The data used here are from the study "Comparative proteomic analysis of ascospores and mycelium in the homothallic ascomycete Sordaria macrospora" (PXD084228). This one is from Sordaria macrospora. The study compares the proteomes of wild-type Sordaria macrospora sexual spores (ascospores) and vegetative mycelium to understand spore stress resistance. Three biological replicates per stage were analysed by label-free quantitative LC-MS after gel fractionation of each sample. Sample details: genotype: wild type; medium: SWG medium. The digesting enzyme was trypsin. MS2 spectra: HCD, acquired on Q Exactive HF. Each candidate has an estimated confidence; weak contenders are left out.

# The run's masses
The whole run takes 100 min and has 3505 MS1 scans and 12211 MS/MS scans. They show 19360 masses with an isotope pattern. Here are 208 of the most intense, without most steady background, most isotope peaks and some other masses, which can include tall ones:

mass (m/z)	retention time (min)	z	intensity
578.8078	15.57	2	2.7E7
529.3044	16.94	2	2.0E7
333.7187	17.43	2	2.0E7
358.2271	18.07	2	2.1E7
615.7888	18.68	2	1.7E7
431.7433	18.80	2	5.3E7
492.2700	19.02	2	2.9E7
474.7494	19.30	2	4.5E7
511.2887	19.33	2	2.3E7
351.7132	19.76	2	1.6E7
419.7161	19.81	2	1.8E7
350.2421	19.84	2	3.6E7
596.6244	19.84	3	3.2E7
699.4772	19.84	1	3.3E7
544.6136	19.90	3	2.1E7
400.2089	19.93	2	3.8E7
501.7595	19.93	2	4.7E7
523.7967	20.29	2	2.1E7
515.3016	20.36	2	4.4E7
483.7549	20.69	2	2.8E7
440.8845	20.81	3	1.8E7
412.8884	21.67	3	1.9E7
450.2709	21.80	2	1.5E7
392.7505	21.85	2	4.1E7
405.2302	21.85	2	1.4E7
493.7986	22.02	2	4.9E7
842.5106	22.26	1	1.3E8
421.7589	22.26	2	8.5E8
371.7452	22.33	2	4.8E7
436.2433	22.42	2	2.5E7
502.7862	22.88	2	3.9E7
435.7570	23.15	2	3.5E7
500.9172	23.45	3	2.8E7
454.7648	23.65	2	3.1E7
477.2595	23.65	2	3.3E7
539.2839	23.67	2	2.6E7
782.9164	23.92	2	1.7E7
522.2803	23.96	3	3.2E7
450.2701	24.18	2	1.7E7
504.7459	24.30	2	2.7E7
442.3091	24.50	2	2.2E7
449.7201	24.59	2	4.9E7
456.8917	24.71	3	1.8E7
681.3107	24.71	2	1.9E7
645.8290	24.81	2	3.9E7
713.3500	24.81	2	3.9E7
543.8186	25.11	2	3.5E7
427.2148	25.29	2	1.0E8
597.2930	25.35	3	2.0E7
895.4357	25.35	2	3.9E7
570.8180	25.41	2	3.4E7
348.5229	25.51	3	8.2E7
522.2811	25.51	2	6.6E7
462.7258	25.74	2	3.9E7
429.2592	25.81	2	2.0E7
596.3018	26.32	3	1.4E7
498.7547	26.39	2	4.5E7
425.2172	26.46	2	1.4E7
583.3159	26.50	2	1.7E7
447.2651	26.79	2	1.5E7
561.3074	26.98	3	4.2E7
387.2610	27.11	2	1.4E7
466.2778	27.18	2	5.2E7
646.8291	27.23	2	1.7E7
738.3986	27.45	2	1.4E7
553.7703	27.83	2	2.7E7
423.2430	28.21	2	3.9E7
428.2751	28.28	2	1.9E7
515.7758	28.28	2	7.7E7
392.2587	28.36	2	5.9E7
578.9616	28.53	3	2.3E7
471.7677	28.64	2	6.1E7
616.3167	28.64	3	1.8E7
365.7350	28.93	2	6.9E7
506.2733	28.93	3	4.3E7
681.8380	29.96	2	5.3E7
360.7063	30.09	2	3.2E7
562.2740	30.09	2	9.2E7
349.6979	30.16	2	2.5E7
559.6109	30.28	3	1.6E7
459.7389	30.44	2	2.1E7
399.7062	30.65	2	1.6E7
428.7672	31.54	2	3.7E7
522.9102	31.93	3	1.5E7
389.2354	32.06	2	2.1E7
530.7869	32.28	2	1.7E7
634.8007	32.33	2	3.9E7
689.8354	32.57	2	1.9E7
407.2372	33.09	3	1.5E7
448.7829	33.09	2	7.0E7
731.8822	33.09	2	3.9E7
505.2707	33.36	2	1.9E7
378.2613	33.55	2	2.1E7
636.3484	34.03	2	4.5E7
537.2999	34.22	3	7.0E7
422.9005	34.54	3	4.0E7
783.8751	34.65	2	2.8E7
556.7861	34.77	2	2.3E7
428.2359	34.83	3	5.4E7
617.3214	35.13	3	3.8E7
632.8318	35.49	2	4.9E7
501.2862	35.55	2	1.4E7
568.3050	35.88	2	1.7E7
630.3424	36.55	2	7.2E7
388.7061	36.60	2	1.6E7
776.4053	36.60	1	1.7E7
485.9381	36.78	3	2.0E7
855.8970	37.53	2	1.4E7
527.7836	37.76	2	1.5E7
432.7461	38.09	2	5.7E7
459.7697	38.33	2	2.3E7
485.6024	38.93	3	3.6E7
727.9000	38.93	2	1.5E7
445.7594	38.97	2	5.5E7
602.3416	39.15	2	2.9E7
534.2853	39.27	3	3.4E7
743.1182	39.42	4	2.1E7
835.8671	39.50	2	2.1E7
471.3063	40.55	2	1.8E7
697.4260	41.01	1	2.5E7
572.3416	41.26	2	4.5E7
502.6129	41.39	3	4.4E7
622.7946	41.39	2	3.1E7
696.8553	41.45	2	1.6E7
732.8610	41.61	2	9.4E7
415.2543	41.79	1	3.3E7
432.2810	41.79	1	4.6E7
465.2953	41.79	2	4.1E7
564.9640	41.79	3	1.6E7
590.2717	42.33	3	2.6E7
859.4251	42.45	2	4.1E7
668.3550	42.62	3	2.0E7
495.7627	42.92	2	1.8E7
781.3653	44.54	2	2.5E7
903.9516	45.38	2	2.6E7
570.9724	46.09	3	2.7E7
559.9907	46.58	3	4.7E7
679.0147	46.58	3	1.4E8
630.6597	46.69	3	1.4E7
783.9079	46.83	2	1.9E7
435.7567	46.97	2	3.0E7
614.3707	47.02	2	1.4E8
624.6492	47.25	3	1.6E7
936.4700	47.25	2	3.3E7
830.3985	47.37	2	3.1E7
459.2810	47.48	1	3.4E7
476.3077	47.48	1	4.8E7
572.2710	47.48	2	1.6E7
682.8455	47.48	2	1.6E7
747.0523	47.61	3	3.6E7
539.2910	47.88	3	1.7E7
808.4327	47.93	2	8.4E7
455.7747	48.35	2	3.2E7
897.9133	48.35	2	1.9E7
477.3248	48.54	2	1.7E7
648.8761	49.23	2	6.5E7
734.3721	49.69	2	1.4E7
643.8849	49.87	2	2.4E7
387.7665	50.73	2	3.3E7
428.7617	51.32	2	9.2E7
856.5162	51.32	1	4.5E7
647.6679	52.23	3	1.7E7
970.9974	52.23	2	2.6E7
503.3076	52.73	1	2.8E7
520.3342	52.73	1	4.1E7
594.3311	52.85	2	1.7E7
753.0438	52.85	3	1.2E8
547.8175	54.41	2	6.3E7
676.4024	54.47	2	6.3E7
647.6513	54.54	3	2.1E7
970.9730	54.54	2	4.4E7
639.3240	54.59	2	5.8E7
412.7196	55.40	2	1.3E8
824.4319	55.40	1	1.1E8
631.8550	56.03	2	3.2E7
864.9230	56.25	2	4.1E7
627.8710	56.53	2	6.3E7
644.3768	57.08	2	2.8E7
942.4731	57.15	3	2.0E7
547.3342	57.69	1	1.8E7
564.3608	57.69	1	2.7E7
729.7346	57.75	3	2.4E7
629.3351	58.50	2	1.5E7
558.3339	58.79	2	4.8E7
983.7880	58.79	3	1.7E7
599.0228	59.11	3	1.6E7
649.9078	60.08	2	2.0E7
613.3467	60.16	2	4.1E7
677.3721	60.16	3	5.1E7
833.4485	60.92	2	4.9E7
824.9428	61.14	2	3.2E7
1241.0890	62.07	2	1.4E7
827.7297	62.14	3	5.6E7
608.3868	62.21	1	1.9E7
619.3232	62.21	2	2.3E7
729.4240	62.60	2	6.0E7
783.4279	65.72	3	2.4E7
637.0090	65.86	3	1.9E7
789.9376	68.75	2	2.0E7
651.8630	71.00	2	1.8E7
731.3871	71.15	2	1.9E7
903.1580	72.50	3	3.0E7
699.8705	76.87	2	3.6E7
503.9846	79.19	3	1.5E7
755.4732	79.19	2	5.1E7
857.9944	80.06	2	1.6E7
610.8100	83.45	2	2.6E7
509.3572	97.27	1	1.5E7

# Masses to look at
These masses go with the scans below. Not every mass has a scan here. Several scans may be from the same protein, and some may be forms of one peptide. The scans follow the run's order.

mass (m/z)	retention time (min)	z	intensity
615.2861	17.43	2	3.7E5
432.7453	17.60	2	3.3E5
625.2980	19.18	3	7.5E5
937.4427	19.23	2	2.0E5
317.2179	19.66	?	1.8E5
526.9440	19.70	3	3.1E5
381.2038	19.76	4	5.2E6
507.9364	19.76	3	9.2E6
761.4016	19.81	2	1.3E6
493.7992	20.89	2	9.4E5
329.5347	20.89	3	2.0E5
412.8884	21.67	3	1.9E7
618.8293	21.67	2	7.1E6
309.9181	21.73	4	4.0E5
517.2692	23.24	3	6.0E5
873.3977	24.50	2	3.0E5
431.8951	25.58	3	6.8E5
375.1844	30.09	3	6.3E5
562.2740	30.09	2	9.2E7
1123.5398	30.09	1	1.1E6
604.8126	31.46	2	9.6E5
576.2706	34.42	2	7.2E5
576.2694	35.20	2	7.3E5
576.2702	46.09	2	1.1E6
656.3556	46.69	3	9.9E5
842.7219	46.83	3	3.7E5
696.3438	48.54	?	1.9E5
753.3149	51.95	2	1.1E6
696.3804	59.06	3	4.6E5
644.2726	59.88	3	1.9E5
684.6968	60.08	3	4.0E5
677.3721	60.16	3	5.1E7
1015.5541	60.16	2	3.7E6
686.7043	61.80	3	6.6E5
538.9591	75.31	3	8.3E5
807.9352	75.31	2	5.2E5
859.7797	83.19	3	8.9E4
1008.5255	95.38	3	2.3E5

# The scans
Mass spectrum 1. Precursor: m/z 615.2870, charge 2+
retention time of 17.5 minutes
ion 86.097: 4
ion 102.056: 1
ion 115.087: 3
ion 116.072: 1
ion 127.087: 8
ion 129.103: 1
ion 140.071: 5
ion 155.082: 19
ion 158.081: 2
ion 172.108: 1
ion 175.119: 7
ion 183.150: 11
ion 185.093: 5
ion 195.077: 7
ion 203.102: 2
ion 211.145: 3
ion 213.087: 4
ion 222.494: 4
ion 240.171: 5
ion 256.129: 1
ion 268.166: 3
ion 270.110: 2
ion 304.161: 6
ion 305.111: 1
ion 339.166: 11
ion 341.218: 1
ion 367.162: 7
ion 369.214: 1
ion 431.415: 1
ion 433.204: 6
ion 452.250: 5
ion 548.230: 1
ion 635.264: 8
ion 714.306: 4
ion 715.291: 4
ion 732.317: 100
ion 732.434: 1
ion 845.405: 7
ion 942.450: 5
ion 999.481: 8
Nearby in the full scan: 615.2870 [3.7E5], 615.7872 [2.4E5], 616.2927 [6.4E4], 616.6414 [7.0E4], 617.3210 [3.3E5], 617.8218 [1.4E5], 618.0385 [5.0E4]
Interpreted peaks: y1+ 175.119 | y2+ 304.161 | y3+ 433.204 | y4+ 548.230 | y5+ 635.264 | y6+ 732.317 | y7+ 845.405 | y8+ 942.450 | y9+ 999.481 | y6-H2O+ 714.306 | y6-NH3+ 715.291 | b2-H2O+ 213.087 | b3-H2O+ 270.110 | b4-H2O+ 367.162 | a1+ 102.056 | a2+ 203.102 | internal GP-CO 127.087 | internal GP 155.082 | internal PL-CO 183.150 | internal PS 185.093 | internal PL 211.145 | internal TGP 256.129 | internal GPL 268.166 | internal TGPL 369.214 | imm(L/I) 86.097
Peptide candidates:
  ETGPLPSDEER	0.99
From: YEATS domain-containing protein (SMACR_01880, A0A8S8ZX23)

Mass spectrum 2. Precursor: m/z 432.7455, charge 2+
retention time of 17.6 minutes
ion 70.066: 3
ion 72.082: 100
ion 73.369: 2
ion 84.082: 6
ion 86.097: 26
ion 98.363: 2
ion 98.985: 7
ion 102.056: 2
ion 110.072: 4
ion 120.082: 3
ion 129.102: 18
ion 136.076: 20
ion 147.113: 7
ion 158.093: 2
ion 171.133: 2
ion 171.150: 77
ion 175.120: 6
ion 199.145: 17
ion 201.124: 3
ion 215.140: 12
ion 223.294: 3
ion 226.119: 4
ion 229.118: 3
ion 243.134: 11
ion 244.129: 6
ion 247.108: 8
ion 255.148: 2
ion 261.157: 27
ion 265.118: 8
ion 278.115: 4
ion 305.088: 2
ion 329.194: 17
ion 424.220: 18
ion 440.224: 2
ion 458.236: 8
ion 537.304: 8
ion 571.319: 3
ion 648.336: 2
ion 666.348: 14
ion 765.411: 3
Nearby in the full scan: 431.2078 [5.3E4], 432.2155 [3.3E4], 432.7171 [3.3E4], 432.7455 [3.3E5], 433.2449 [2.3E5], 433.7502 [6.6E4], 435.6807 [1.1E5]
Interpreted peaks: y1+ 147.113 | y2+ 261.157 | y3+ 424.220 | y4+ 537.304 | y5+ 666.348 | y6+ 765.411 | b2+ 199.145 | y1-H2O+ 129.102 | y2-NH3+ 244.129 | y5-H2O+ 648.336 | a2+ 171.150 | internal VE-CO 201.124 | internal EI-CO 215.140 | internal VE 229.118 | internal EI 243.134 | internal YN 278.115 | imm(V) 72.082 | imm(K-NH3) 84.082 | imm(L/I) 86.097 | imm(E) 102.056 | imm(Y) 136.076
Peptide candidates:
  VVEIYNK	0.99
From: Uncharacterized protein (SMACR_06851, A0A8S8ZPC3)

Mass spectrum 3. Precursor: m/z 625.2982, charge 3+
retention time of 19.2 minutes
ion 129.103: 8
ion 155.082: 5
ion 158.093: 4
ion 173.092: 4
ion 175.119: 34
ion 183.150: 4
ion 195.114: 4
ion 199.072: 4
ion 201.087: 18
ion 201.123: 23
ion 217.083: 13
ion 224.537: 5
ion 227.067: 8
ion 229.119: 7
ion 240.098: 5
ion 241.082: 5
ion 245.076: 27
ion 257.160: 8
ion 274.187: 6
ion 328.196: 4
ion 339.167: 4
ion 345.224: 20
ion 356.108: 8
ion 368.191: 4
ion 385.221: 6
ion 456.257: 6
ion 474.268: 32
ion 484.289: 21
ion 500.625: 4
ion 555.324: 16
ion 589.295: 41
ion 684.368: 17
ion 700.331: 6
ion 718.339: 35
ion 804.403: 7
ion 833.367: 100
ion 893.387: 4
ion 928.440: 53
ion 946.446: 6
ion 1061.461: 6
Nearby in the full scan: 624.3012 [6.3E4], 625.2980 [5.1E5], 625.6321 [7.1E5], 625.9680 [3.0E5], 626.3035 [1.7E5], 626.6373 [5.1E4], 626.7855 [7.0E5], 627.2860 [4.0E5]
Interpreted peaks: y1+ 175.119 | y2+ 274.187 | y3+ 345.224 | y4+ 474.268 | y5+ 589.295 | y6+ 718.339 | y7+ 833.367 | y8+ 946.446 | y9+ 1061.461 | b2+ 257.160 | b3+ 385.221 | b4+ 484.289 | b5+ 555.324 | b6+ 684.368 | b8+ 928.440 | y1-NH3+ 158.093 | y3-NH3+ 328.196 | y4-H2O+ 456.257 | y6-H2O+ 700.331 | b3-NH3+ 368.191 | internal AE-CO 173.092 | internal AE 201.087 | internal DI-CO 201.123 | internal ED-CO 217.083 | internal ED-H2O 227.067 | internal DI 229.119 | internal ED 245.076
Peptide candidates:
  KQQVAEEDIDEDEAVR	0.99
From: DUF7721 domain-containing protein (SMACR_00186, A0A8S9A4J2)

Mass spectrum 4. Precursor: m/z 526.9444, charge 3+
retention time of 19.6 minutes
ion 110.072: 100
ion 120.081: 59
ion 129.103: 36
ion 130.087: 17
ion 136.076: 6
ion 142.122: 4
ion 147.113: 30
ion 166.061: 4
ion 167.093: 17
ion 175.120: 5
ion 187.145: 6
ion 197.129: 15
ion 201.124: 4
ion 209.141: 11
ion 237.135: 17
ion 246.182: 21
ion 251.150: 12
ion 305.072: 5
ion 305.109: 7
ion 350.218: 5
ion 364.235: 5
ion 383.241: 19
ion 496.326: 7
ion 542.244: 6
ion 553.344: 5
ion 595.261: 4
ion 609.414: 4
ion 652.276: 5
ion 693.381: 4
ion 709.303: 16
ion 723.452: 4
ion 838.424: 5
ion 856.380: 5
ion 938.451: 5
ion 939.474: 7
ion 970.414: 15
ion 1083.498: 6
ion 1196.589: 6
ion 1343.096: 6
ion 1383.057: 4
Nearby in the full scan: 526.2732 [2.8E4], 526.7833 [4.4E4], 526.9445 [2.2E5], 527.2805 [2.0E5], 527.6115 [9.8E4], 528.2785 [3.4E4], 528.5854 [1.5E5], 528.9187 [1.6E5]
Interpreted peaks: y1+ 147.113 | y2+ 246.182 | y3+ 383.241 | y4+ 496.326 | y5+ 609.414 | y6+ 723.452 | b4+ 595.261 | b5+ 652.276 | b6+ 709.303 | b8+ 970.414 | b9+ 1083.498 | b10+ 1196.589 | y1-H2O+ 129.103 | y1-NH3+ 130.087 | internal HV-CO 209.141 | internal HV 237.135 | internal IH 251.150 | internal IHV 350.218 | internal IIH 364.235 | imm(H) 110.072 | imm(F) 120.081
Peptide candidates:
  (cam)-ERHDGGFNIIHVK	0.30
  ERH(cam)DGGFNIIHVK	0.25
  E(cam)RHDGGFNIIHVK	0.10
  ERHD(cam)GGFNIIHVK	0.10
  something unlisted	0.25
From: 40S ribosomal protein S4 (SMACR_05267, A0A8S9A292), if the peptide is right

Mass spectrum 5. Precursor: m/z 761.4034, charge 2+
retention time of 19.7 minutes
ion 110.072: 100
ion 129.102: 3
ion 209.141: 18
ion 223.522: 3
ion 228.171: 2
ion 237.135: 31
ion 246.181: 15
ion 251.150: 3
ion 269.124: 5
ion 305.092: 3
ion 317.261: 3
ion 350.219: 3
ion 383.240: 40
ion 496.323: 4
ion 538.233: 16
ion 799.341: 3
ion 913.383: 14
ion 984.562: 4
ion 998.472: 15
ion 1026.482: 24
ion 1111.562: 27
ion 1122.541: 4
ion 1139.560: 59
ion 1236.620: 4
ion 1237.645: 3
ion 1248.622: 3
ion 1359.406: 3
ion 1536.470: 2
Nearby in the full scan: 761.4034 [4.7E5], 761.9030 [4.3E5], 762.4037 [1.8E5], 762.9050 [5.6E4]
Interpreted peaks: y2+ 246.181 | y3+ 383.240 | y4+ 496.323 | y9+ 984.562 | b4+ 538.233 | b7+ 799.341 | b8+ 913.383 | b9+ 1026.482 | b10+ 1139.560 | y1-H2O+ 129.102 | y2-H2O+ 228.171 | b2-NH3+ 269.124 | b10-NH3+ 1122.541 | a10+ 1111.562 | internal HV-CO 209.141 | internal HV 237.135 | internal IH 251.150 | internal IHV 350.219 | imm(H) 110.072
Peptide candidates:
  ERHDGGFNIIHVK	0.99
From: 40S ribosomal protein S4 (SMACR_05267, A0A8S9A292)

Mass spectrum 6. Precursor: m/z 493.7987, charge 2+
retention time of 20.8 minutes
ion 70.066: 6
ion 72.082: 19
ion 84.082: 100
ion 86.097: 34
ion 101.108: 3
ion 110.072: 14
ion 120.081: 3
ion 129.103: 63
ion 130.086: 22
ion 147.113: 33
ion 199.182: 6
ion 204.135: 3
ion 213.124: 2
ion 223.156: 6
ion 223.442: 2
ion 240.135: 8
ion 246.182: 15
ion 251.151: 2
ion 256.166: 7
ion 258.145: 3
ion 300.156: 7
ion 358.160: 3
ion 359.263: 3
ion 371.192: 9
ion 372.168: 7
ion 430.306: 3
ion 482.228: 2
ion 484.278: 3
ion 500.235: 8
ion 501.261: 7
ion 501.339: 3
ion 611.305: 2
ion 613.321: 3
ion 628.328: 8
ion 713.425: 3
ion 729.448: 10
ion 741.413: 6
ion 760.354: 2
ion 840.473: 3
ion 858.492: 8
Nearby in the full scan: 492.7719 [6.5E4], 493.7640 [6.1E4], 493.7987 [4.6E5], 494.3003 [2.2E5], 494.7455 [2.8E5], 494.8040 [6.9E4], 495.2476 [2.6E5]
Interpreted peaks: y1+ 147.113 | y2+ 246.182 | y3+ 359.263 | y4+ 430.306 | y5+ 501.339 | y7+ 729.448 | y8+ 858.492 | b2+ 258.145 | b6+ 628.328 | b7+ 741.413 | b8+ 840.473 | y1-H2O+ 129.103 | y1-NH3+ 130.086 | b2-H2O+ 240.135 | b6-NH3+ 611.305 | a1+ 101.108 | internal IAA 256.166 | internal DIA 300.156 | internal EDI 358.160 | internal DIAA 371.192 | imm(V) 72.082 | imm(K-NH3) 84.082 | imm(L/I) 86.097
Peptide candidates:
  KEDIAALVK	0.99
From: Uncharacterized protein (SMACR_06851, A0A8S8ZPC3)

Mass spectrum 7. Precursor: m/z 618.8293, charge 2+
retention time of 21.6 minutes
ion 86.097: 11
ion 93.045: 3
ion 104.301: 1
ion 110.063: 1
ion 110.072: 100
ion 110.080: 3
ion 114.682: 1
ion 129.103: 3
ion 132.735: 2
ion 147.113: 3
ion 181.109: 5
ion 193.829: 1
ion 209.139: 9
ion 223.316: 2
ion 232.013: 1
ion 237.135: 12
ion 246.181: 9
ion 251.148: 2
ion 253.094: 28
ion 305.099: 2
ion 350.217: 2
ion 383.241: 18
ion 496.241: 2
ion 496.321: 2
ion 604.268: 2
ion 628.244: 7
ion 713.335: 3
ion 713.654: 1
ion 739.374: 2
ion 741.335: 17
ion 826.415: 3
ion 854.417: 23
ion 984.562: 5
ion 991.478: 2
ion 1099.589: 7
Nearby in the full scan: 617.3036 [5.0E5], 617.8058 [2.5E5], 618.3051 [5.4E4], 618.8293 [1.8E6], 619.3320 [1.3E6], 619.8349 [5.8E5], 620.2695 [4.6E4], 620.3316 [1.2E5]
Compared with scan 5, this peptide measures about 285.15 Da lighter. Recurring here: scan 5's y2+, y3+, y4+ and y9+. Shifted by that mass: scan 5's b8+ to 628.244 (b6+ here), b9+ to 741.335 (b7+ here), b10+ to 854.417 (b8+ here).
Interpreted peaks: y1+ 147.113 | y2+ 246.181 | y3+ 383.241 | y4+ 496.321 | y9+ 984.562 | y10+ 1099.589 | b2+ 253.094 | b6+ 628.244 | b7+ 741.335 | b8+ 854.417 | b9+ 991.478 | b9++ 496.241 | y1-H2O+ 129.103 | a7+ 713.335 | internal HV-CO 209.139 | internal HV 237.135 | internal IH 251.148 | internal IHV 350.217 | imm(L/I) 86.097 | imm(H) 110.072
Peptide candidates:
  HDGGFNIIHVK	0.99
From: 40S ribosomal protein S4 (SMACR_05267, A0A8S9A292)

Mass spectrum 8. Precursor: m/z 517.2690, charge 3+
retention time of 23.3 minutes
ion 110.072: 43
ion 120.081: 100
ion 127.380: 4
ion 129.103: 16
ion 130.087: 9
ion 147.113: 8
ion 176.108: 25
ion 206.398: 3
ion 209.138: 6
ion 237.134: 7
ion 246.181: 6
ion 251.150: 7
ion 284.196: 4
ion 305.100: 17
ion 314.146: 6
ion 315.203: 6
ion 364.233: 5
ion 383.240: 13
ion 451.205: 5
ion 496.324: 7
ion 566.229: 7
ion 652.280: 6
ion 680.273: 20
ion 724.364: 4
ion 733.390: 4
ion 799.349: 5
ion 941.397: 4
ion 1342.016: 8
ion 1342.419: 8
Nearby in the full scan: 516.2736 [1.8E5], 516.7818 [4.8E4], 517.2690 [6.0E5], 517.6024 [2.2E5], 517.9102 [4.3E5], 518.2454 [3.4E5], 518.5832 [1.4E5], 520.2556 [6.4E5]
Against scan 5, this peptide measures about 27.99 Da heavier. Recurring here: that scan's y2+, y3+ and y4+. Moved by the same mass: that scan's b4+ to 566.229.
Interpreted peaks: y1+ 147.113 | y2+ 246.181 | y3+ 383.240 | y4+ 496.324 | b2+ 314.146 | b3+ 451.205 | b4+ 566.229 | b6+ 680.273 | y1-H2O+ 129.103 | y1-NH3+ 130.087 | a6+ 652.280 | internal HV-CO 209.138 | internal HV 237.134 | internal IH 251.150 | internal IIH 364.233 | imm(H) 110.072 | imm(F) 120.081
Peptide candidates:
  (fo)-ERHDGGFNIIHVK	0.90
From: 40S ribosomal protein S4 (SMACR_05267, A0A8S9A292)

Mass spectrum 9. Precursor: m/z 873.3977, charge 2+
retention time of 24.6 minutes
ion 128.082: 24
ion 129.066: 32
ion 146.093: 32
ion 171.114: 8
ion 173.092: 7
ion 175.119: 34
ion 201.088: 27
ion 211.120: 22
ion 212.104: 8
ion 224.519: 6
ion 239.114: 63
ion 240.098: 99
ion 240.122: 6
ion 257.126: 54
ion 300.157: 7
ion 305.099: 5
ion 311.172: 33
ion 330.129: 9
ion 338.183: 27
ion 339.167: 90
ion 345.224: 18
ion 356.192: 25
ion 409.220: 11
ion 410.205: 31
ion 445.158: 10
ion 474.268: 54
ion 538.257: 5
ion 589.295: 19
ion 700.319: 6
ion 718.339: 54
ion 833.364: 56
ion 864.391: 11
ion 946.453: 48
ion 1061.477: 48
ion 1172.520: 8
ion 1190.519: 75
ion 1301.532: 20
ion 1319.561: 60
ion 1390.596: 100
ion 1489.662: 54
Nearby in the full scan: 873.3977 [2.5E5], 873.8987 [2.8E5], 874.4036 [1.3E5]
Against scan 3, this peptide measures about 128.09 Da lighter. Recurring here: that scan's y1+, y3+, y4+, y5+, y6+, y7+, y8+ and y9+. Moved by the same mass: scan 3's b3+ to 257.126 (b2+ here), b4+ to 356.192 (b3+ here).
Interpreted peaks: y1+ 175.119 | y3+ 345.224 | y4+ 474.268 | y5+ 589.295 | y6+ 718.339 | y7+ 833.364 | y8+ 946.453 | y9+ 1061.477 | y10+ 1190.519 | y11+ 1319.561 | y12+ 1390.596 | y13+ 1489.662 | b2+ 257.126 | b3+ 356.192 | b2-H2O+ 239.114 | b2-NH3+ 240.098 | b3-H2O+ 338.183 | b3-NH3+ 339.167 | b4-H2O+ 409.220 | b4-NH3+ 410.205 | b5-H2O+ 538.257 | precursor-H2O++ 864.391 | internal VA 171.114 | internal AE-CO 173.092 | internal AE 201.088 | internal VAE 300.157 | internal AEE 330.129 | internal AEED 445.158
Peptide candidates:
  QQVAEEDIDEDEAVR	0.99
From: DUF7721 domain-containing protein (SMACR_00186, A0A8S9A4J2)

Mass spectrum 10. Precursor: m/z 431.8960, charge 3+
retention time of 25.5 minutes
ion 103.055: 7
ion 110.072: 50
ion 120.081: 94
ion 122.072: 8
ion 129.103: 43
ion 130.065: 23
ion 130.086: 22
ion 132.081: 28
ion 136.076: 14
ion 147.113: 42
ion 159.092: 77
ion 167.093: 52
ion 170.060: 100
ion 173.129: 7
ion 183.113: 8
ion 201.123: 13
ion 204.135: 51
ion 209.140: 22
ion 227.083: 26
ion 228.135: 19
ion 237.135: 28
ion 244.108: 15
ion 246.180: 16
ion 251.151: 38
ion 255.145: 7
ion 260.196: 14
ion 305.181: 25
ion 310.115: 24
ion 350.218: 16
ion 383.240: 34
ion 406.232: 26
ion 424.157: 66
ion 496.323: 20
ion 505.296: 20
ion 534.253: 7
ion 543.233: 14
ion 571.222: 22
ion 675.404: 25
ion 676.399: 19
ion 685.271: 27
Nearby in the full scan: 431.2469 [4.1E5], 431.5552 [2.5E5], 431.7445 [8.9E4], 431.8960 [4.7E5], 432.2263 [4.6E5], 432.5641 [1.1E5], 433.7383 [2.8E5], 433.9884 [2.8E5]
Interpreted peaks: y1+ 147.113 | y2+ 246.180 | y3+ 383.240 | y4+ 496.323 | b2+ 310.115 | b4+ 424.157 | b5+ 571.222 | b6+ 685.271 | y1-H2O+ 129.103 | y1-NH3+ 130.086 | a1+ 167.093 | a5+ 543.233 | internal HV-CO 209.140 | internal NI 228.135 | internal HV 237.135 | internal IH 251.151 | internal IHV 350.218 | imm(H) 110.072 | imm(F) 120.081
Peptide candidates:
  H(cam)DGGFNIIHVK	0.35
  HD(cam)GGFNIIHVK	0.20
  (cam)-HDGGFNIIHVK	0.15
  something unlisted	0.30
From: 40S ribosomal protein S4 (SMACR_05267, A0A8S9A292), if the peptide is right

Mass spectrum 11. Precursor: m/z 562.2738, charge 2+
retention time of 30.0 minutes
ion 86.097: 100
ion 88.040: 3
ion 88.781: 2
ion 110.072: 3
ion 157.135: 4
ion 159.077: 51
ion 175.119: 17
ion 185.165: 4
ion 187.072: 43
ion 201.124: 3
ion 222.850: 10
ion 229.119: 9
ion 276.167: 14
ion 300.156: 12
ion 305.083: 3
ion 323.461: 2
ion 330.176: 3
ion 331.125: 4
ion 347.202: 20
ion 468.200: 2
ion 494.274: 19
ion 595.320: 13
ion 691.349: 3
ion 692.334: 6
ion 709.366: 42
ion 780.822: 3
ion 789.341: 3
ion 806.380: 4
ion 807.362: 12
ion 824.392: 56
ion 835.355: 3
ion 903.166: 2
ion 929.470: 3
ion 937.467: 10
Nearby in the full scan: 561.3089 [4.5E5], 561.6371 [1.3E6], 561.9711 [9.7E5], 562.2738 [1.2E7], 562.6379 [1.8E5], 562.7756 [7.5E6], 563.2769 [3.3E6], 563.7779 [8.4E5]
Interpreted peaks: y1+ 175.119 | y2+ 276.167 | y3+ 347.202 | y4+ 494.274 | y5+ 595.320 | y6+ 709.366 | y7+ 824.392 | y8+ 937.467 | b2+ 187.072 | b3+ 300.156 | y3-NH3+ 330.176 | y6-H2O+ 691.349 | y6-NH3+ 692.334 | y7-H2O+ 806.380 | y7-NH3+ 807.362 | a1+ 88.040 | a2+ 159.077 | internal LD-CO 201.124 | internal LD 229.119 | internal DNT 331.125 | imm(L/I) 86.097
Peptide candidates:
  DALDNTFATR	0.99
From: 40S ribosomal protein S4 (SMACR_05267, A0A8S9A292)

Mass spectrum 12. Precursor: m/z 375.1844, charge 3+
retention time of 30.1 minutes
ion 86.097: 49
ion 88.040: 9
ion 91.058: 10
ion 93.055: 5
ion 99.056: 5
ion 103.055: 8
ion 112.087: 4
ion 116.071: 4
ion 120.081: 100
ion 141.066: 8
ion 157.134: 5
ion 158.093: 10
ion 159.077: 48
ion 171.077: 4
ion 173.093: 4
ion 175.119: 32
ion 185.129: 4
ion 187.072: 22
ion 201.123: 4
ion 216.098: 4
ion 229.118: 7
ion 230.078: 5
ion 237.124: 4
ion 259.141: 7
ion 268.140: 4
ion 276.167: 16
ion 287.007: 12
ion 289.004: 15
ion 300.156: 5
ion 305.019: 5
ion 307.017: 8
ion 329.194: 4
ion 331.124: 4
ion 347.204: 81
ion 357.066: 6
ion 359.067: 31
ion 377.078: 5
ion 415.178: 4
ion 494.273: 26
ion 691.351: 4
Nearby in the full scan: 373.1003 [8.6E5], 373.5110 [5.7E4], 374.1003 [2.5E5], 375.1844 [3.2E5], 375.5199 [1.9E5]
Same neutral mass as scan 11, at another charge and at about the same time. Recurring here: scan 11's b2+, b3+, y1+, y2+, y3+ and y4+.
Interpreted peaks: y1+ 175.119 | y2+ 276.167 | y3+ 347.204 | y4+ 494.273 | b2+ 187.072 | b3+ 300.156 | y1-NH3+ 158.093 | y2-NH3+ 259.141 | y3-H2O+ 329.194 | y6-H2O+ 691.351 | a1+ 88.040 | a2+ 159.077 | internal AL-CO 157.134 | internal AT 173.093 | internal AL 185.129 | internal LD-CO 201.123 | internal NT 216.098 | internal LD 229.118 | internal DN 230.078 | internal DNT 331.124 | imm(L/I) 86.097 | imm(R-NH3) 112.087 | imm(F) 120.081
Peptide candidates:
  DALDNTFATR	0.99
From: 40S ribosomal protein S4 (SMACR_05267, A0A8S9A292)

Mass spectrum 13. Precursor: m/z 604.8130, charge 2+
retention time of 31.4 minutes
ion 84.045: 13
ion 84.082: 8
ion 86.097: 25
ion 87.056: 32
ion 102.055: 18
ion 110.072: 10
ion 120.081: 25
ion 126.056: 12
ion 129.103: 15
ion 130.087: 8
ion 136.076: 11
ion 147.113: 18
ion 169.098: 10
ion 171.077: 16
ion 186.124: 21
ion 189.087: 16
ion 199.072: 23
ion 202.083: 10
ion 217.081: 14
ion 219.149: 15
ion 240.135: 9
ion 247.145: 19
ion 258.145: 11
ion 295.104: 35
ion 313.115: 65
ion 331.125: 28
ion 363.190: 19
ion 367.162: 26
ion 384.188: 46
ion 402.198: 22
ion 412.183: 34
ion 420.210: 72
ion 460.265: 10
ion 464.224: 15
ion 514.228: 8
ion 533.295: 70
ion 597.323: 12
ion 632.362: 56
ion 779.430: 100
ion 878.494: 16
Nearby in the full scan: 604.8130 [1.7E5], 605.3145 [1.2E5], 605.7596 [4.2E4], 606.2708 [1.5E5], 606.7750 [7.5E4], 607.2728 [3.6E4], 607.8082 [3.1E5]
Interpreted peaks: y1+ 147.113 | y3+ 363.190 | y4+ 420.210 | y5+ 533.295 | y6+ 632.362 | y7+ 779.430 | y8+ 878.494 | b2+ 217.081 | b3+ 331.125 | y1-H2O+ 129.103 | y1-NH3+ 130.087 | y2-H2O+ 258.145 | y4-H2O+ 402.198 | b2-H2O+ 199.072 | b3-H2O+ 313.115 | b4-H2O+ 412.183 | a1+ 102.055 | a2+ 189.087 | internal SN 202.083 | internal VF-CO 219.149 | internal VF 247.145 | imm(E-H2O) 84.045 | imm(K-NH3) 84.082 | imm(L/I) 86.097 | imm(N) 87.056 | imm(F) 120.081
Peptide candidates:
  ESNVFVIGSEK	0.99
From: 40S ribosomal protein S4 (SMACR_05267, A0A8S9A292)

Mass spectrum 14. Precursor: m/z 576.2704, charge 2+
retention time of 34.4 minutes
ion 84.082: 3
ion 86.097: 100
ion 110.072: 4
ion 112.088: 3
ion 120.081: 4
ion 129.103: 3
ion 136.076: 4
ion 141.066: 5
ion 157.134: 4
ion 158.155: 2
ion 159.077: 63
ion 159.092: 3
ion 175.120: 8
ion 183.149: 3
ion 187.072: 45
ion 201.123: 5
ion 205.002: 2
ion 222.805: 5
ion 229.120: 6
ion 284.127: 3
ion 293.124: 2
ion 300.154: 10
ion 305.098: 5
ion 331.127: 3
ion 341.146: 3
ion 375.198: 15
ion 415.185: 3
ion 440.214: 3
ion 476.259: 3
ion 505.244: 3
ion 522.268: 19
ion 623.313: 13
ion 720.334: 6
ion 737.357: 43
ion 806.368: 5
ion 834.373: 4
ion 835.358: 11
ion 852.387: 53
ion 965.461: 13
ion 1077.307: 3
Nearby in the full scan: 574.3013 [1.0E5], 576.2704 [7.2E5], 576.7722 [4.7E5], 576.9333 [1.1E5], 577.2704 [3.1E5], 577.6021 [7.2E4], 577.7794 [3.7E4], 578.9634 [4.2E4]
Relative to scan 11, the neutral mass is about 27.99 Da heavier. Recurring here: scan 11's b2+, b3+ and y1+. Shifted by that mass: that scan's y3+ to 375.198, y4+ to 522.268, y5+ to 623.313, y6+ to 737.357, y7+ to 852.387.
Interpreted peaks: y1+ 175.120 | y3+ 375.198 | y4+ 522.268 | y5+ 623.313 | y6+ 737.357 | y7+ 852.387 | y8+ 965.461 | b2+ 187.072 | b3+ 300.154 | b4+ 415.185 | y4-NH3+ 505.244 | y6-NH3+ 720.334 | y7-H2O+ 834.373 | y7-NH3+ 835.358 | a2+ 159.077 | internal LD-CO 201.123 | internal LD 229.120 | internal DNT 331.127 | imm(L/I) 86.097 | imm(R-NH3) 112.088 | imm(F) 120.081
Peptide candidates:
  DALDNTFAT(fo)R	0.90
From: 40S ribosomal protein S4 (SMACR_05267, A0A8S9A292)

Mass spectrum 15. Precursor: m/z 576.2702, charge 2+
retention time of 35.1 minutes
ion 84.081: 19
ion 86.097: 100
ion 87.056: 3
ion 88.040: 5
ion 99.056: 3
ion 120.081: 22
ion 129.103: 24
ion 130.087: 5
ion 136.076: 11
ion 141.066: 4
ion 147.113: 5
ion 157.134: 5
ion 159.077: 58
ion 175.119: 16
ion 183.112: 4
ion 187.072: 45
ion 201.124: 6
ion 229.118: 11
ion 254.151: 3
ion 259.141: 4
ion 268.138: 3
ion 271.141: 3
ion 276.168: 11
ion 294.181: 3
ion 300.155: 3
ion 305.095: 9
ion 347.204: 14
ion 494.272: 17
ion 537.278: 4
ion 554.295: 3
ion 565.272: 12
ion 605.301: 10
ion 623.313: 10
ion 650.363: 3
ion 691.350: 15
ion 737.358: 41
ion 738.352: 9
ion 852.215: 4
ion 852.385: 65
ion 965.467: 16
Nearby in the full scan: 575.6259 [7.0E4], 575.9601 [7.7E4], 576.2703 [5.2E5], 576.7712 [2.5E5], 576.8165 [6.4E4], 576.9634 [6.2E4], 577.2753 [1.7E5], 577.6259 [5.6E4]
The same precursor as scan 14. A modification may sit on another residue here, which would move the fragments between the two sites. Recurring here: that scan's b2+, b3+, y1+, y5+, y6+, y7+ and y8+.
Interpreted peaks: y1+ 175.119 | y2+ 276.168 | y3+ 347.204 | y4+ 494.272 | y5+ 623.313 | y6+ 737.358 | y7+ 852.385 | y8+ 965.467 | b2+ 187.072 | b3+ 300.155 | y2-NH3+ 259.141 | y5-H2O+ 605.301 | a1+ 88.040 | a2+ 159.077 | internal LD-CO 201.124 | internal LD 229.118 | imm(L/I) 86.097 | imm(N) 87.056 | imm(F) 120.081
Peptide candidates:
  DALDNT(fo)FATR	0.90
From: 40S ribosomal protein S4 (SMACR_05267, A0A8S9A292)

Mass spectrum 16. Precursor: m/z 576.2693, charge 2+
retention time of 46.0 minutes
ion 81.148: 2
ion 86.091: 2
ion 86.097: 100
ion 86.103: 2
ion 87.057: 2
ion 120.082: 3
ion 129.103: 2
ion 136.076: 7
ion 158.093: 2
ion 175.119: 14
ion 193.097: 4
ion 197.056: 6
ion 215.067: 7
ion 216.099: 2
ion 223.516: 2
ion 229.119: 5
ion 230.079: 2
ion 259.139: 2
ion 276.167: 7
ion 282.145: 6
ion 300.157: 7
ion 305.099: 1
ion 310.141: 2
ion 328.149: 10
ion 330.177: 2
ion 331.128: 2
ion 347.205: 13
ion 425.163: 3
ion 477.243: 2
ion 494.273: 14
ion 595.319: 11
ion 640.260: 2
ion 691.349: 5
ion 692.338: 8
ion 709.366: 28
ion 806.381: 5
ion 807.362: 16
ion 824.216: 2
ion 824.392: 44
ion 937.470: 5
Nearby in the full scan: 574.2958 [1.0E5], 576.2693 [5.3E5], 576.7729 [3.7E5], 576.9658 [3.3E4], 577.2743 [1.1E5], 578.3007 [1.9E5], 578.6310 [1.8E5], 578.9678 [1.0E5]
Same precursor as scan 15, but 11 min later. A modification may sit on another residue here, which would move the fragments between the two sites. The peaks in common include that scan's y1+, y2+, y3+ and y4+.
Interpreted peaks: y1+ 175.119 | y2+ 276.167 | y3+ 347.205 | y4+ 494.273 | y5+ 595.319 | y6+ 709.366 | y7+ 824.392 | y8+ 937.470 | b2+ 215.067 | b3+ 328.149 | y1-NH3+ 158.093 | y2-NH3+ 259.139 | y3-NH3+ 330.177 | y4-NH3+ 477.243 | y6-H2O+ 691.349 | y6-NH3+ 692.338 | y7-H2O+ 806.381 | y7-NH3+ 807.362 | b2-H2O+ 197.056 | b3-H2O+ 310.141 | b4-H2O+ 425.163 | b6-H2O+ 640.260 | a3+ 300.157 | internal NT 216.099 | internal LD 229.119 | internal DN 230.079 | internal DNT 331.128 | imm(L/I) 86.097 | imm(N) 87.057 | imm(F) 120.082
Peptide candidates:
  (fo)-DALDNTFATR	0.85
  something unlisted	0.15
From: 40S ribosomal protein S4 (SMACR_05267, A0A8S9A292)

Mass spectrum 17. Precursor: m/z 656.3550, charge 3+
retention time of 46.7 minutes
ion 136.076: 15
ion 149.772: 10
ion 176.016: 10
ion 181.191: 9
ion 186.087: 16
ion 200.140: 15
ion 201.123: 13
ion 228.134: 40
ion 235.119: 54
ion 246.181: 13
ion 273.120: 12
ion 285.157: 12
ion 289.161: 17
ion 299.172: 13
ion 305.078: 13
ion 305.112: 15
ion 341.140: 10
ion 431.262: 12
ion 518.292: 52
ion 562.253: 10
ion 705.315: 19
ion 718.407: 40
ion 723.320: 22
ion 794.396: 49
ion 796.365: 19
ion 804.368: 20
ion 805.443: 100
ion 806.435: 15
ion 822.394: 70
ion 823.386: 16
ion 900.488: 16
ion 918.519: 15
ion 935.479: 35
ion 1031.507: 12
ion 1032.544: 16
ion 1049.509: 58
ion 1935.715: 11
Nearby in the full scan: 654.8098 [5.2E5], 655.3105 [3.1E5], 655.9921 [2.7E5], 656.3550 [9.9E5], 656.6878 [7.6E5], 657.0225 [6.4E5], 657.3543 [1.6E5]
Interpreted peaks: y2+ 246.181 | y4+ 431.262 | y5+ 518.292 | y7+ 718.407 | y8+ 805.443 | y9+ 918.519 | b2+ 235.119 | b7+ 723.320 | b8+ 822.394 | b9+ 935.479 | b10+ 1049.509 | b7-H2O+ 705.315 | b8-H2O+ 804.368 | b10-H2O+ 1031.507 | a8+ 794.396 | internal GQ 186.087 | internal IN-CO 200.140 | internal TV 201.123 | internal IN 228.134 | internal SGQ 273.120 | internal GQV 285.157
Peptide candidates:
  HPGWSGTVINISSISGQVK	0.99
From: Uncharacterized protein (SMACR_06851, A0A8S8ZPC3)

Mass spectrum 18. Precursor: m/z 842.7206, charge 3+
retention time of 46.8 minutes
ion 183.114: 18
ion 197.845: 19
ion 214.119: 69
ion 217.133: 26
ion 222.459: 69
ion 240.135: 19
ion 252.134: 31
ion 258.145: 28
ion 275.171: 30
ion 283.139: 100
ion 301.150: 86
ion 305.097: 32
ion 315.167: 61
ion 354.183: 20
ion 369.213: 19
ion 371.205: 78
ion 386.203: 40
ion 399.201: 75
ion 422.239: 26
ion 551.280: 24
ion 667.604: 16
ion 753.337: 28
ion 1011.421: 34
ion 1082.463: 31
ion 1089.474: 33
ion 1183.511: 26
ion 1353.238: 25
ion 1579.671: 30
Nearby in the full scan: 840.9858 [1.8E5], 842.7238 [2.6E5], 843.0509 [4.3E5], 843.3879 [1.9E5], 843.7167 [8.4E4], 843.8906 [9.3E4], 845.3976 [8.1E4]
Interpreted peaks: y2+ 275.171 | y3+ 422.239 | y4+ 551.280 | y6+ 753.337 | y8+ 1011.421 | y9+ 1082.463 | y10+ 1183.511 | b2+ 214.119 | b3+ 301.150 | y2-NH3+ 258.145 | y14-CH4SO+ 1579.671 | b3-H2O+ 283.139 | internal PGP 252.134 | internal NSI 315.167 | internal SIAP 369.213 | internal NSIA 386.203 | internal PGPF 399.201
Peptide candidates:
  VNSIAPGPFPSEM(ox)TAEESDEFQK	0.90
From: Uncharacterized protein (SMACR_06851, A0A8S8ZPC3)

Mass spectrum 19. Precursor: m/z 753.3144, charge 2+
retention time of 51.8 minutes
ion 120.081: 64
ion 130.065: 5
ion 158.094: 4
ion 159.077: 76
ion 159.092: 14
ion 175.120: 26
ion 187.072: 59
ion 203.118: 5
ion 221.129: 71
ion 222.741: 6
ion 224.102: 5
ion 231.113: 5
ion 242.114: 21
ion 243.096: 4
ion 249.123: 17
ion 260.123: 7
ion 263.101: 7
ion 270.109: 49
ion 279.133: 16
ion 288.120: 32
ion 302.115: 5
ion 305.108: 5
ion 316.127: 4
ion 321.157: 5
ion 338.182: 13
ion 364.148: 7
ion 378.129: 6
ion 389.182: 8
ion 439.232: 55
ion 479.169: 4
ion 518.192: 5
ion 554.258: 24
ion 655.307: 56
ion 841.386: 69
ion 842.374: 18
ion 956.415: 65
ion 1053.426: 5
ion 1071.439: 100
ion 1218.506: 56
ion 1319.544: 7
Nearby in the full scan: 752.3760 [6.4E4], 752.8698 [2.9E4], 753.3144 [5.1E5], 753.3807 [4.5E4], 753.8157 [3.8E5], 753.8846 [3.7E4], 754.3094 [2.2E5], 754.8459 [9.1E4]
Interpreted peaks: y1+ 175.120 | y2+ 338.182 | y3+ 439.232 | y4+ 554.258 | y5+ 655.307 | y6+ 841.386 | y7+ 956.415 | y8+ 1071.439 | y9+ 1218.506 | y10+ 1319.544 | b2+ 187.072 | b3+ 288.120 | y1-NH3+ 158.094 | y2-NH3+ 321.157 | y8-H2O+ 1053.426 | b3-H2O+ 270.109 | a2+ 159.077 | a3+ 260.123 | internal TF-CO 221.129 | internal TF-H2O 231.113 | internal TF 249.123 | internal FD 263.101 | internal DW 302.115 | internal FDD 378.129 | internal DDWT 518.192 | imm(F) 120.081 | imm(W) 159.092
Peptide candidates:
  DATFDDWTDTYR	0.99
From: Uncharacterized protein (SMACR_06851, A0A8S8ZPC3)

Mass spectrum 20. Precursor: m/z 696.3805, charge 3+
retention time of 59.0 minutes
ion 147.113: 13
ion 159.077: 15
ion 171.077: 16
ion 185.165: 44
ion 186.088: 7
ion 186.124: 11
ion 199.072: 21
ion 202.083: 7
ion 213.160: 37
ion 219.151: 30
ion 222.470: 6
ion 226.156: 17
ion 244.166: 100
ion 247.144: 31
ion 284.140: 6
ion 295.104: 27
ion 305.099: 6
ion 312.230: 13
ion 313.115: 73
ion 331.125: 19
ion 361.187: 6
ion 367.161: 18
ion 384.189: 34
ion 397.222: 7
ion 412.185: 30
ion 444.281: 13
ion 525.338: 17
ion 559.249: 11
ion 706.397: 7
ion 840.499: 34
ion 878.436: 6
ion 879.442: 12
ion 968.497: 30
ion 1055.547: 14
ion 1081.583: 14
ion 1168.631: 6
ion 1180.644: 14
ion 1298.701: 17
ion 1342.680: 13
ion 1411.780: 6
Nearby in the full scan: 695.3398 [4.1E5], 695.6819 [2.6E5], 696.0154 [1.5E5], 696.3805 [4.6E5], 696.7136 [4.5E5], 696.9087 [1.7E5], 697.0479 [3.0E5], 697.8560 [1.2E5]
Interpreted peaks: y1+ 147.113 | y2+ 244.166 | y4+ 444.281 | y7+ 840.499 | y11+ 1298.701 | y12+ 1411.780 | y12++ 706.397 | b3+ 331.125 | y2-H2O+ 226.156 | b2-H2O+ 199.072 | b3-H2O+ 313.115 | b4-H2O+ 412.185 | b5-H2O+ 559.249 | internal VI-CO 185.165 | internal SN 202.083 | internal VI 213.160 | internal VF-CO 219.151 | internal VF 247.144 | internal PW 284.140 | internal NVF 361.187 | internal PWI 397.222
Peptide candidates:
  ESNVFVIGSE(cam)KPWISLPK	0.30
  ESNVFVIGSEK(cam)PWISLPK	0.05
  something unlisted	0.65
From: 40S ribosomal protein S4 (SMACR_05267, A0A8S9A292), if the peptide is right

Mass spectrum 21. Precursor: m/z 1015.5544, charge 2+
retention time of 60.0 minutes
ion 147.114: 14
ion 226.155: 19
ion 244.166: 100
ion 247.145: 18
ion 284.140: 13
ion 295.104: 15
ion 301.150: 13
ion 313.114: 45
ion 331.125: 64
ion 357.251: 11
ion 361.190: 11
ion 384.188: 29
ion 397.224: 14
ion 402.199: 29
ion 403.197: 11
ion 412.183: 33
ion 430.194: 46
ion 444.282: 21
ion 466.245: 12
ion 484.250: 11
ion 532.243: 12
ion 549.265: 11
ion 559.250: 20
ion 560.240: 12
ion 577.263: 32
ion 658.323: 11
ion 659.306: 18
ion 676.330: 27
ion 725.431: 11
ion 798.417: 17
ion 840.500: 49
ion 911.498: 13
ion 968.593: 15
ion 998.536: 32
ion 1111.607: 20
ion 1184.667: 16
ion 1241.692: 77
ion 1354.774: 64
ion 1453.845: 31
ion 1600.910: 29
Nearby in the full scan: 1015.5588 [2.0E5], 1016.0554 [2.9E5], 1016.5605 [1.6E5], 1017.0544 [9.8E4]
Relative to scan 13, this peptide measures about 821.48 Da heavier. The peaks in common include scan 13's b3+ and y1+. Shifted by that mass: that scan's y3+ to 1184.667 (y10+ here), y4+ to 1241.692 (y11+ here), y5+ to 1354.774 (y12+ here), y6+ to 1453.845 (y13+ here), y7+ to 1600.910 (y14+ here).
Interpreted peaks: y1+ 147.114 | y2+ 244.166 | y3+ 357.251 | y4+ 444.282 | y7+ 840.500 | y8+ 968.593 | y10+ 1184.667 | y11+ 1241.692 | y12+ 1354.774 | y13+ 1453.845 | y14+ 1600.910 | b3+ 331.125 | b4+ 430.194 | b5+ 577.263 | b6+ 676.330 | y2-H2O+ 226.155 | y6-H2O+ 725.431 | b3-H2O+ 313.114 | b4-H2O+ 412.183 | b5-H2O+ 559.250 | b5-NH3+ 560.240 | b6-H2O+ 658.323 | b6-NH3+ 659.306 | a4+ 402.199 | a5+ 549.265 | internal VF 247.145 | internal PW 284.140 | internal SNV 301.150 | internal NVF 361.190 | internal PWI 397.224
Peptide candidates:
  ESNVFVIGSEKPWISLPK	0.99
From: 40S ribosomal protein S4 (SMACR_05267, A0A8S9A292)

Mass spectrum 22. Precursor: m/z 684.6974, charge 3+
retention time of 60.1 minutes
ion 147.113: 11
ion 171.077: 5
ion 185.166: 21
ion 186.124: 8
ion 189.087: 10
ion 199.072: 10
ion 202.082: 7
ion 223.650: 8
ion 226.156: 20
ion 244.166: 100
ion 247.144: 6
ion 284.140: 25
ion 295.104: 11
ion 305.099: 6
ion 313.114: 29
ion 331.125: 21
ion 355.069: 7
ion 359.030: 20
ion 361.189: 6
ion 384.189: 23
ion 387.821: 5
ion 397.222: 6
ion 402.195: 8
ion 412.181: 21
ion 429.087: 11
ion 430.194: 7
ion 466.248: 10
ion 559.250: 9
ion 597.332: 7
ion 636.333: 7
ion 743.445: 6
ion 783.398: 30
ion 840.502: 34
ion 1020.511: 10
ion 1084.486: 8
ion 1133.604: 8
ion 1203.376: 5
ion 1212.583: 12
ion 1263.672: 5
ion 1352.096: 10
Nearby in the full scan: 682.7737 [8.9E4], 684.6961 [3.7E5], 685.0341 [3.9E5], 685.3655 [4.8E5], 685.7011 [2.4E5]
Interpreted peaks: y1+ 147.113 | y2+ 244.166 | y6+ 743.445 | y7+ 840.502 | y11+ 1263.672 | b3+ 331.125 | b4+ 430.194 | b10+ 1084.486 | b11+ 1212.583 | y2-H2O+ 226.156 | b2-H2O+ 199.072 | b3-H2O+ 313.114 | b4-H2O+ 412.181 | b5-H2O+ 559.250 | a2+ 189.087 | a4+ 402.195 | internal SN 202.082 | internal VF 247.144 | internal PW 284.140 | internal NVF 361.189 | internal PWI 397.222
Peptide candidates:
  ESNVFVIGSEKPWISLPK with a sodium ion in place of a proton (+21.982 Da); the site is not settled	0.40
  something unlisted	0.60
From: 40S ribosomal protein S4 (SMACR_05267, A0A8S9A292), if the peptide is right

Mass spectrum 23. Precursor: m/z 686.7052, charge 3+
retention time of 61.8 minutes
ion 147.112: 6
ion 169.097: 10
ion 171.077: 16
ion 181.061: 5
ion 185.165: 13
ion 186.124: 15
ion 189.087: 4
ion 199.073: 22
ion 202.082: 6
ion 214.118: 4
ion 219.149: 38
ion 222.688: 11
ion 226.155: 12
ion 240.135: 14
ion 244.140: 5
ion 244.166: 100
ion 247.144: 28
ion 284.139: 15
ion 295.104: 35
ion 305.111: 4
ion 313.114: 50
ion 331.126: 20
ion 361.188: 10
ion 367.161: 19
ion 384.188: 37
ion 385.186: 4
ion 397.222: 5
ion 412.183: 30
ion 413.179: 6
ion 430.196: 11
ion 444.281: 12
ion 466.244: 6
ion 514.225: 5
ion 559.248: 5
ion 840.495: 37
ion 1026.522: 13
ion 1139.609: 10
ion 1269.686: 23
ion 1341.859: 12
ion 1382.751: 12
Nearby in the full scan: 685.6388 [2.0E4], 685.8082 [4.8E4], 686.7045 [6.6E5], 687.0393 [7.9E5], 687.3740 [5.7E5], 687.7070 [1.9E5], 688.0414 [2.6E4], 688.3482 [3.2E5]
Interpreted peaks: y1+ 147.112 | y2+ 244.166 | y4+ 444.281 | y7+ 840.495 | y11+ 1269.686 | y12+ 1382.751 | b3+ 331.126 | b4+ 430.196 | y2-H2O+ 226.155 | b2-H2O+ 199.073 | b3-H2O+ 313.114 | b4-H2O+ 412.183 | b5-H2O+ 559.248 | a2+ 189.087 | internal NV-CO 186.124 | internal SN 202.082 | internal NV 214.118 | internal VF-CO 219.149 | internal VF 247.144 | internal PW 284.139 | internal NVF 361.188 | internal PWI 397.222
Peptide candidates:
  ESNVFVIGS(fo)EKPWISLPK	0.35
  something unlisted	0.65
From: 40S ribosomal protein S4 (SMACR_05267, A0A8S9A292), if the peptide is right

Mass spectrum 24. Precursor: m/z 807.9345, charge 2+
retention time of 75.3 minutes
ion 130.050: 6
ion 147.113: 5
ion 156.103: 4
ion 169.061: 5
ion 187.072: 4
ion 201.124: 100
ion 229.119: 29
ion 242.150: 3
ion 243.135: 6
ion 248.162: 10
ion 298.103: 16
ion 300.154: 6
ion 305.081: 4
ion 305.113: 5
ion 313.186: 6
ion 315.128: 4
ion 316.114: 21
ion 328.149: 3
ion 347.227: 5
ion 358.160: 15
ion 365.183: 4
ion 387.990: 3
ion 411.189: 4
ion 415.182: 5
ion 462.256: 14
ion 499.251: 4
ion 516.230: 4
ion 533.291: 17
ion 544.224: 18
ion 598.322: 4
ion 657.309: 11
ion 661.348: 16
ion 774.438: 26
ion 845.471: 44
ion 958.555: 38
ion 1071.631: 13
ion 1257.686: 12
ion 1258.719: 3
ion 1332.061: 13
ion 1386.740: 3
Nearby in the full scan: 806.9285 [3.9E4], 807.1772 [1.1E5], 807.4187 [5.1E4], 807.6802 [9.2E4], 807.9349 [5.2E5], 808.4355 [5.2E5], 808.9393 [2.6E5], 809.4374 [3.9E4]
Interpreted peaks: y1+ 147.113 | y2+ 248.162 | y3+ 347.227 | y4+ 462.256 | y5+ 533.291 | y6+ 661.348 | y7+ 774.438 | y8+ 845.471 | y9+ 958.555 | y10+ 1071.631 | y12+ 1257.686 | y13+ 1386.740 | b2+ 229.119 | b3+ 358.160 | b4+ 415.182 | b5+ 544.224 | b6+ 657.309 | a2+ 201.124 | a5+ 516.230 | internal EG-H2O 169.061 | internal EG 187.072 | internal LQ 242.150 | internal IE 243.135 | internal EGE-H2O 298.103 | internal IEG 300.154 | internal ALQ 313.186 | internal QAD 315.128 | internal EGE 316.114
Peptide candidates:
  DIEGEIIALQADVTK	0.99
From: Uncharacterized protein (SMACR_06851, A0A8S8ZPC3)

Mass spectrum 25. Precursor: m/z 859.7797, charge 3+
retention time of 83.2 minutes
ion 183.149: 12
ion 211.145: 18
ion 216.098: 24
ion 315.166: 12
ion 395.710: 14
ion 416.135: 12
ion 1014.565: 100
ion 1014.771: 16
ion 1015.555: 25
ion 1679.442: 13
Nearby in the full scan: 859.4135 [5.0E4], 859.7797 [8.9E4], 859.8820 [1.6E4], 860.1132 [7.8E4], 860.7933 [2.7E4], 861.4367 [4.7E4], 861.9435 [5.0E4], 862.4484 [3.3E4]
Interpreted peaks: y9+ 1014.565 | b2+ 216.098 | b3+ 315.166 | internal LP-CO 183.149 | internal LP 211.145
Peptide candidates:
  TNVASIYFM(ox)TSAFLPLLQASTER as its M+1 isotope	0.60
  something unlisted	0.40
From: Uncharacterized protein (SMACR_06851, A0A8S8ZPC3), if the peptide is right

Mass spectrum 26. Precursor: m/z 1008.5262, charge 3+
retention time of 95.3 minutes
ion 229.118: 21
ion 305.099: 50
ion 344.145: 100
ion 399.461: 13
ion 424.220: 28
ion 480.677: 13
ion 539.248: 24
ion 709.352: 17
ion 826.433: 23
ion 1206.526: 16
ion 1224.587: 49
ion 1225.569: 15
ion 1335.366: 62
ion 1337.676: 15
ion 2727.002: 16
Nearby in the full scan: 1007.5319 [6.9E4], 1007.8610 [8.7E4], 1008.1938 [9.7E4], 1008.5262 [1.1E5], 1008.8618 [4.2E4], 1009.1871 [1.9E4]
Interpreted peaks: y4+ 424.220 | y5+ 539.248 | y7+ 709.352 | y12+ 1224.587 | y13+ 1337.676 | b2+ 229.118 | b3+ 344.145 | b8+ 826.433
Peptide candidates:
  DIDIAQAVLGLVSNQFIN(deam)GETLAVDGGYK as its M+2 isotope	0.90
From: Uncharacterized protein (SMACR_06851, A0A8S8ZPC3)

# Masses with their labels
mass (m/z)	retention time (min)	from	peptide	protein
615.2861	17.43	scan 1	ETGPLPSDEER	YEATS domain-containing protein (A0A8S8ZX23)
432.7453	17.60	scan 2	VVEIYNK	Uncharacterized protein (A0A8S8ZPC3)
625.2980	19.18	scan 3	KQQVAEEDIDEDEAVR	DUF7721 domain-containing protein (A0A8S9A4J2)
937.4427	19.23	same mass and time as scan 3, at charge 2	KQQVAEEDIDEDEAVR	DUF7721 domain-containing protein (A0A8S9A4J2)
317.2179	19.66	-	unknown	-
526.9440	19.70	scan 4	(cam)-ERHDGGFNIIHVK (only a guess)	40S ribosomal protein S4 (A0A8S9A292), if the peptide is right
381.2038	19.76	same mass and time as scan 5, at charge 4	ERHDGGFNIIHVK	40S ribosomal protein S4 (A0A8S9A292)
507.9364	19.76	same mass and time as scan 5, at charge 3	ERHDGGFNIIHVK	40S ribosomal protein S4 (A0A8S9A292)
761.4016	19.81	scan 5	ERHDGGFNIIHVK	40S ribosomal protein S4 (A0A8S9A292)
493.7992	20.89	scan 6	KEDIAALVK	Uncharacterized protein (A0A8S8ZPC3)
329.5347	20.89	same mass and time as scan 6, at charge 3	KEDIAALVK	Uncharacterized protein (A0A8S8ZPC3)
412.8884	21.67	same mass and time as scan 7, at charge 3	HDGGFNIIHVK	40S ribosomal protein S4 (A0A8S9A292)
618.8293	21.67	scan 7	HDGGFNIIHVK	40S ribosomal protein S4 (A0A8S9A292)
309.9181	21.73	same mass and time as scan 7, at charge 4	HDGGFNIIHVK	40S ribosomal protein S4 (A0A8S9A292)
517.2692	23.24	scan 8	(fo)-ERHDGGFNIIHVK	40S ribosomal protein S4 (A0A8S9A292)
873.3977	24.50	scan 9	QQVAEEDIDEDEAVR	DUF7721 domain-containing protein (A0A8S9A4J2)
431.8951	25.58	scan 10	H(cam)DGGFNIIHVK (only a guess)	40S ribosomal protein S4 (A0A8S9A292), if the peptide is right
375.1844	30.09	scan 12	DALDNTFATR	40S ribosomal protein S4 (A0A8S9A292)
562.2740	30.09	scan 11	DALDNTFATR	40S ribosomal protein S4 (A0A8S9A292)
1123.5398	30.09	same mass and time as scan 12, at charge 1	DALDNTFATR	40S ribosomal protein S4 (A0A8S9A292)
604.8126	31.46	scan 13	ESNVFVIGSEK	40S ribosomal protein S4 (A0A8S9A292)
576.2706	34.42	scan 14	DALDNTFAT(fo)R	40S ribosomal protein S4 (A0A8S9A292)
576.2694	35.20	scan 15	DALDNT(fo)FATR	40S ribosomal protein S4 (A0A8S9A292)
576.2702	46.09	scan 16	(fo)-DALDNTFATR	40S ribosomal protein S4 (A0A8S9A292)
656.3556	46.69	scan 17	HPGWSGTVINISSISGQVK	Uncharacterized protein (A0A8S8ZPC3)
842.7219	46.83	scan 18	VNSIAPGPFPSEM(ox)TAEESDEFQK	Uncharacterized protein (A0A8S8ZPC3)
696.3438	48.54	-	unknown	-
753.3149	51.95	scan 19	DATFDDWTDTYR	Uncharacterized protein (A0A8S8ZPC3)
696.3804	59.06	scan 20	ESNVFVIGSE(cam)KPWISLPK (only a guess)	40S ribosomal protein S4 (A0A8S9A292), if the peptide is right
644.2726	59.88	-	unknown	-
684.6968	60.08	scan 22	ESNVFVIGSEKPWISLPK, carrying a sodium ion in place of a proton (+21.982 Da) at an undetermined site (only a guess)	40S ribosomal protein S4 (A0A8S9A292), if the peptide is right
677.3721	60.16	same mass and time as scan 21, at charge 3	ESNVFVIGSEKPWISLPK	40S ribosomal protein S4 (A0A8S9A292)
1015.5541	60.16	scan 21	ESNVFVIGSEKPWISLPK	40S ribosomal protein S4 (A0A8S9A292)
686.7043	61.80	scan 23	ESNVFVIGS(fo)EKPWISLPK (only a guess)	40S ribosomal protein S4 (A0A8S9A292), if the peptide is right
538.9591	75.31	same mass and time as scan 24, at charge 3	DIEGEIIALQADVTK	Uncharacterized protein (A0A8S8ZPC3)
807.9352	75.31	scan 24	DIEGEIIALQADVTK	Uncharacterized protein (A0A8S8ZPC3)
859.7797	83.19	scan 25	TNVASIYFM(ox)TSAFLPLLQASTER as its M+1 isotope (uncertain)	Uncharacterized protein (A0A8S8ZPC3), if the peptide is right
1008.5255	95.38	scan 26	DIDIAQAVLGLVSNQFIN(deam)GETLAVDGGYK as its M+2 isotope	Uncharacterized protein (A0A8S8ZPC3)

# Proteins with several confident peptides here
- Scans 2, 6, 17, 18, 19, 24 and 26: 7 peptides of Uncharacterized protein (SMACR_06851, A0A8S8ZPC3). These scans cover residues 128-158, 200-211, 235-253, 288-310 and 330-358 of its 363 residues. Scan 25 may belong here too.
- Scans 3 and 9: 2 peptides of DUF7721 domain-containing protein (SMACR_00186, A0A8S9A4J2). These scans cover residues 104-119 of its 249 residues.
- Scans 5, 7, 8, 11, 12, 13, 14, 15, 16 and 21: 5 peptides of 40S ribosomal protein S4 (SMACR_05267, A0A8S9A292). These scans cover residues 199-239 of its 261 residues. Scans 4, 10, 20, 22 and 23 may belong here too.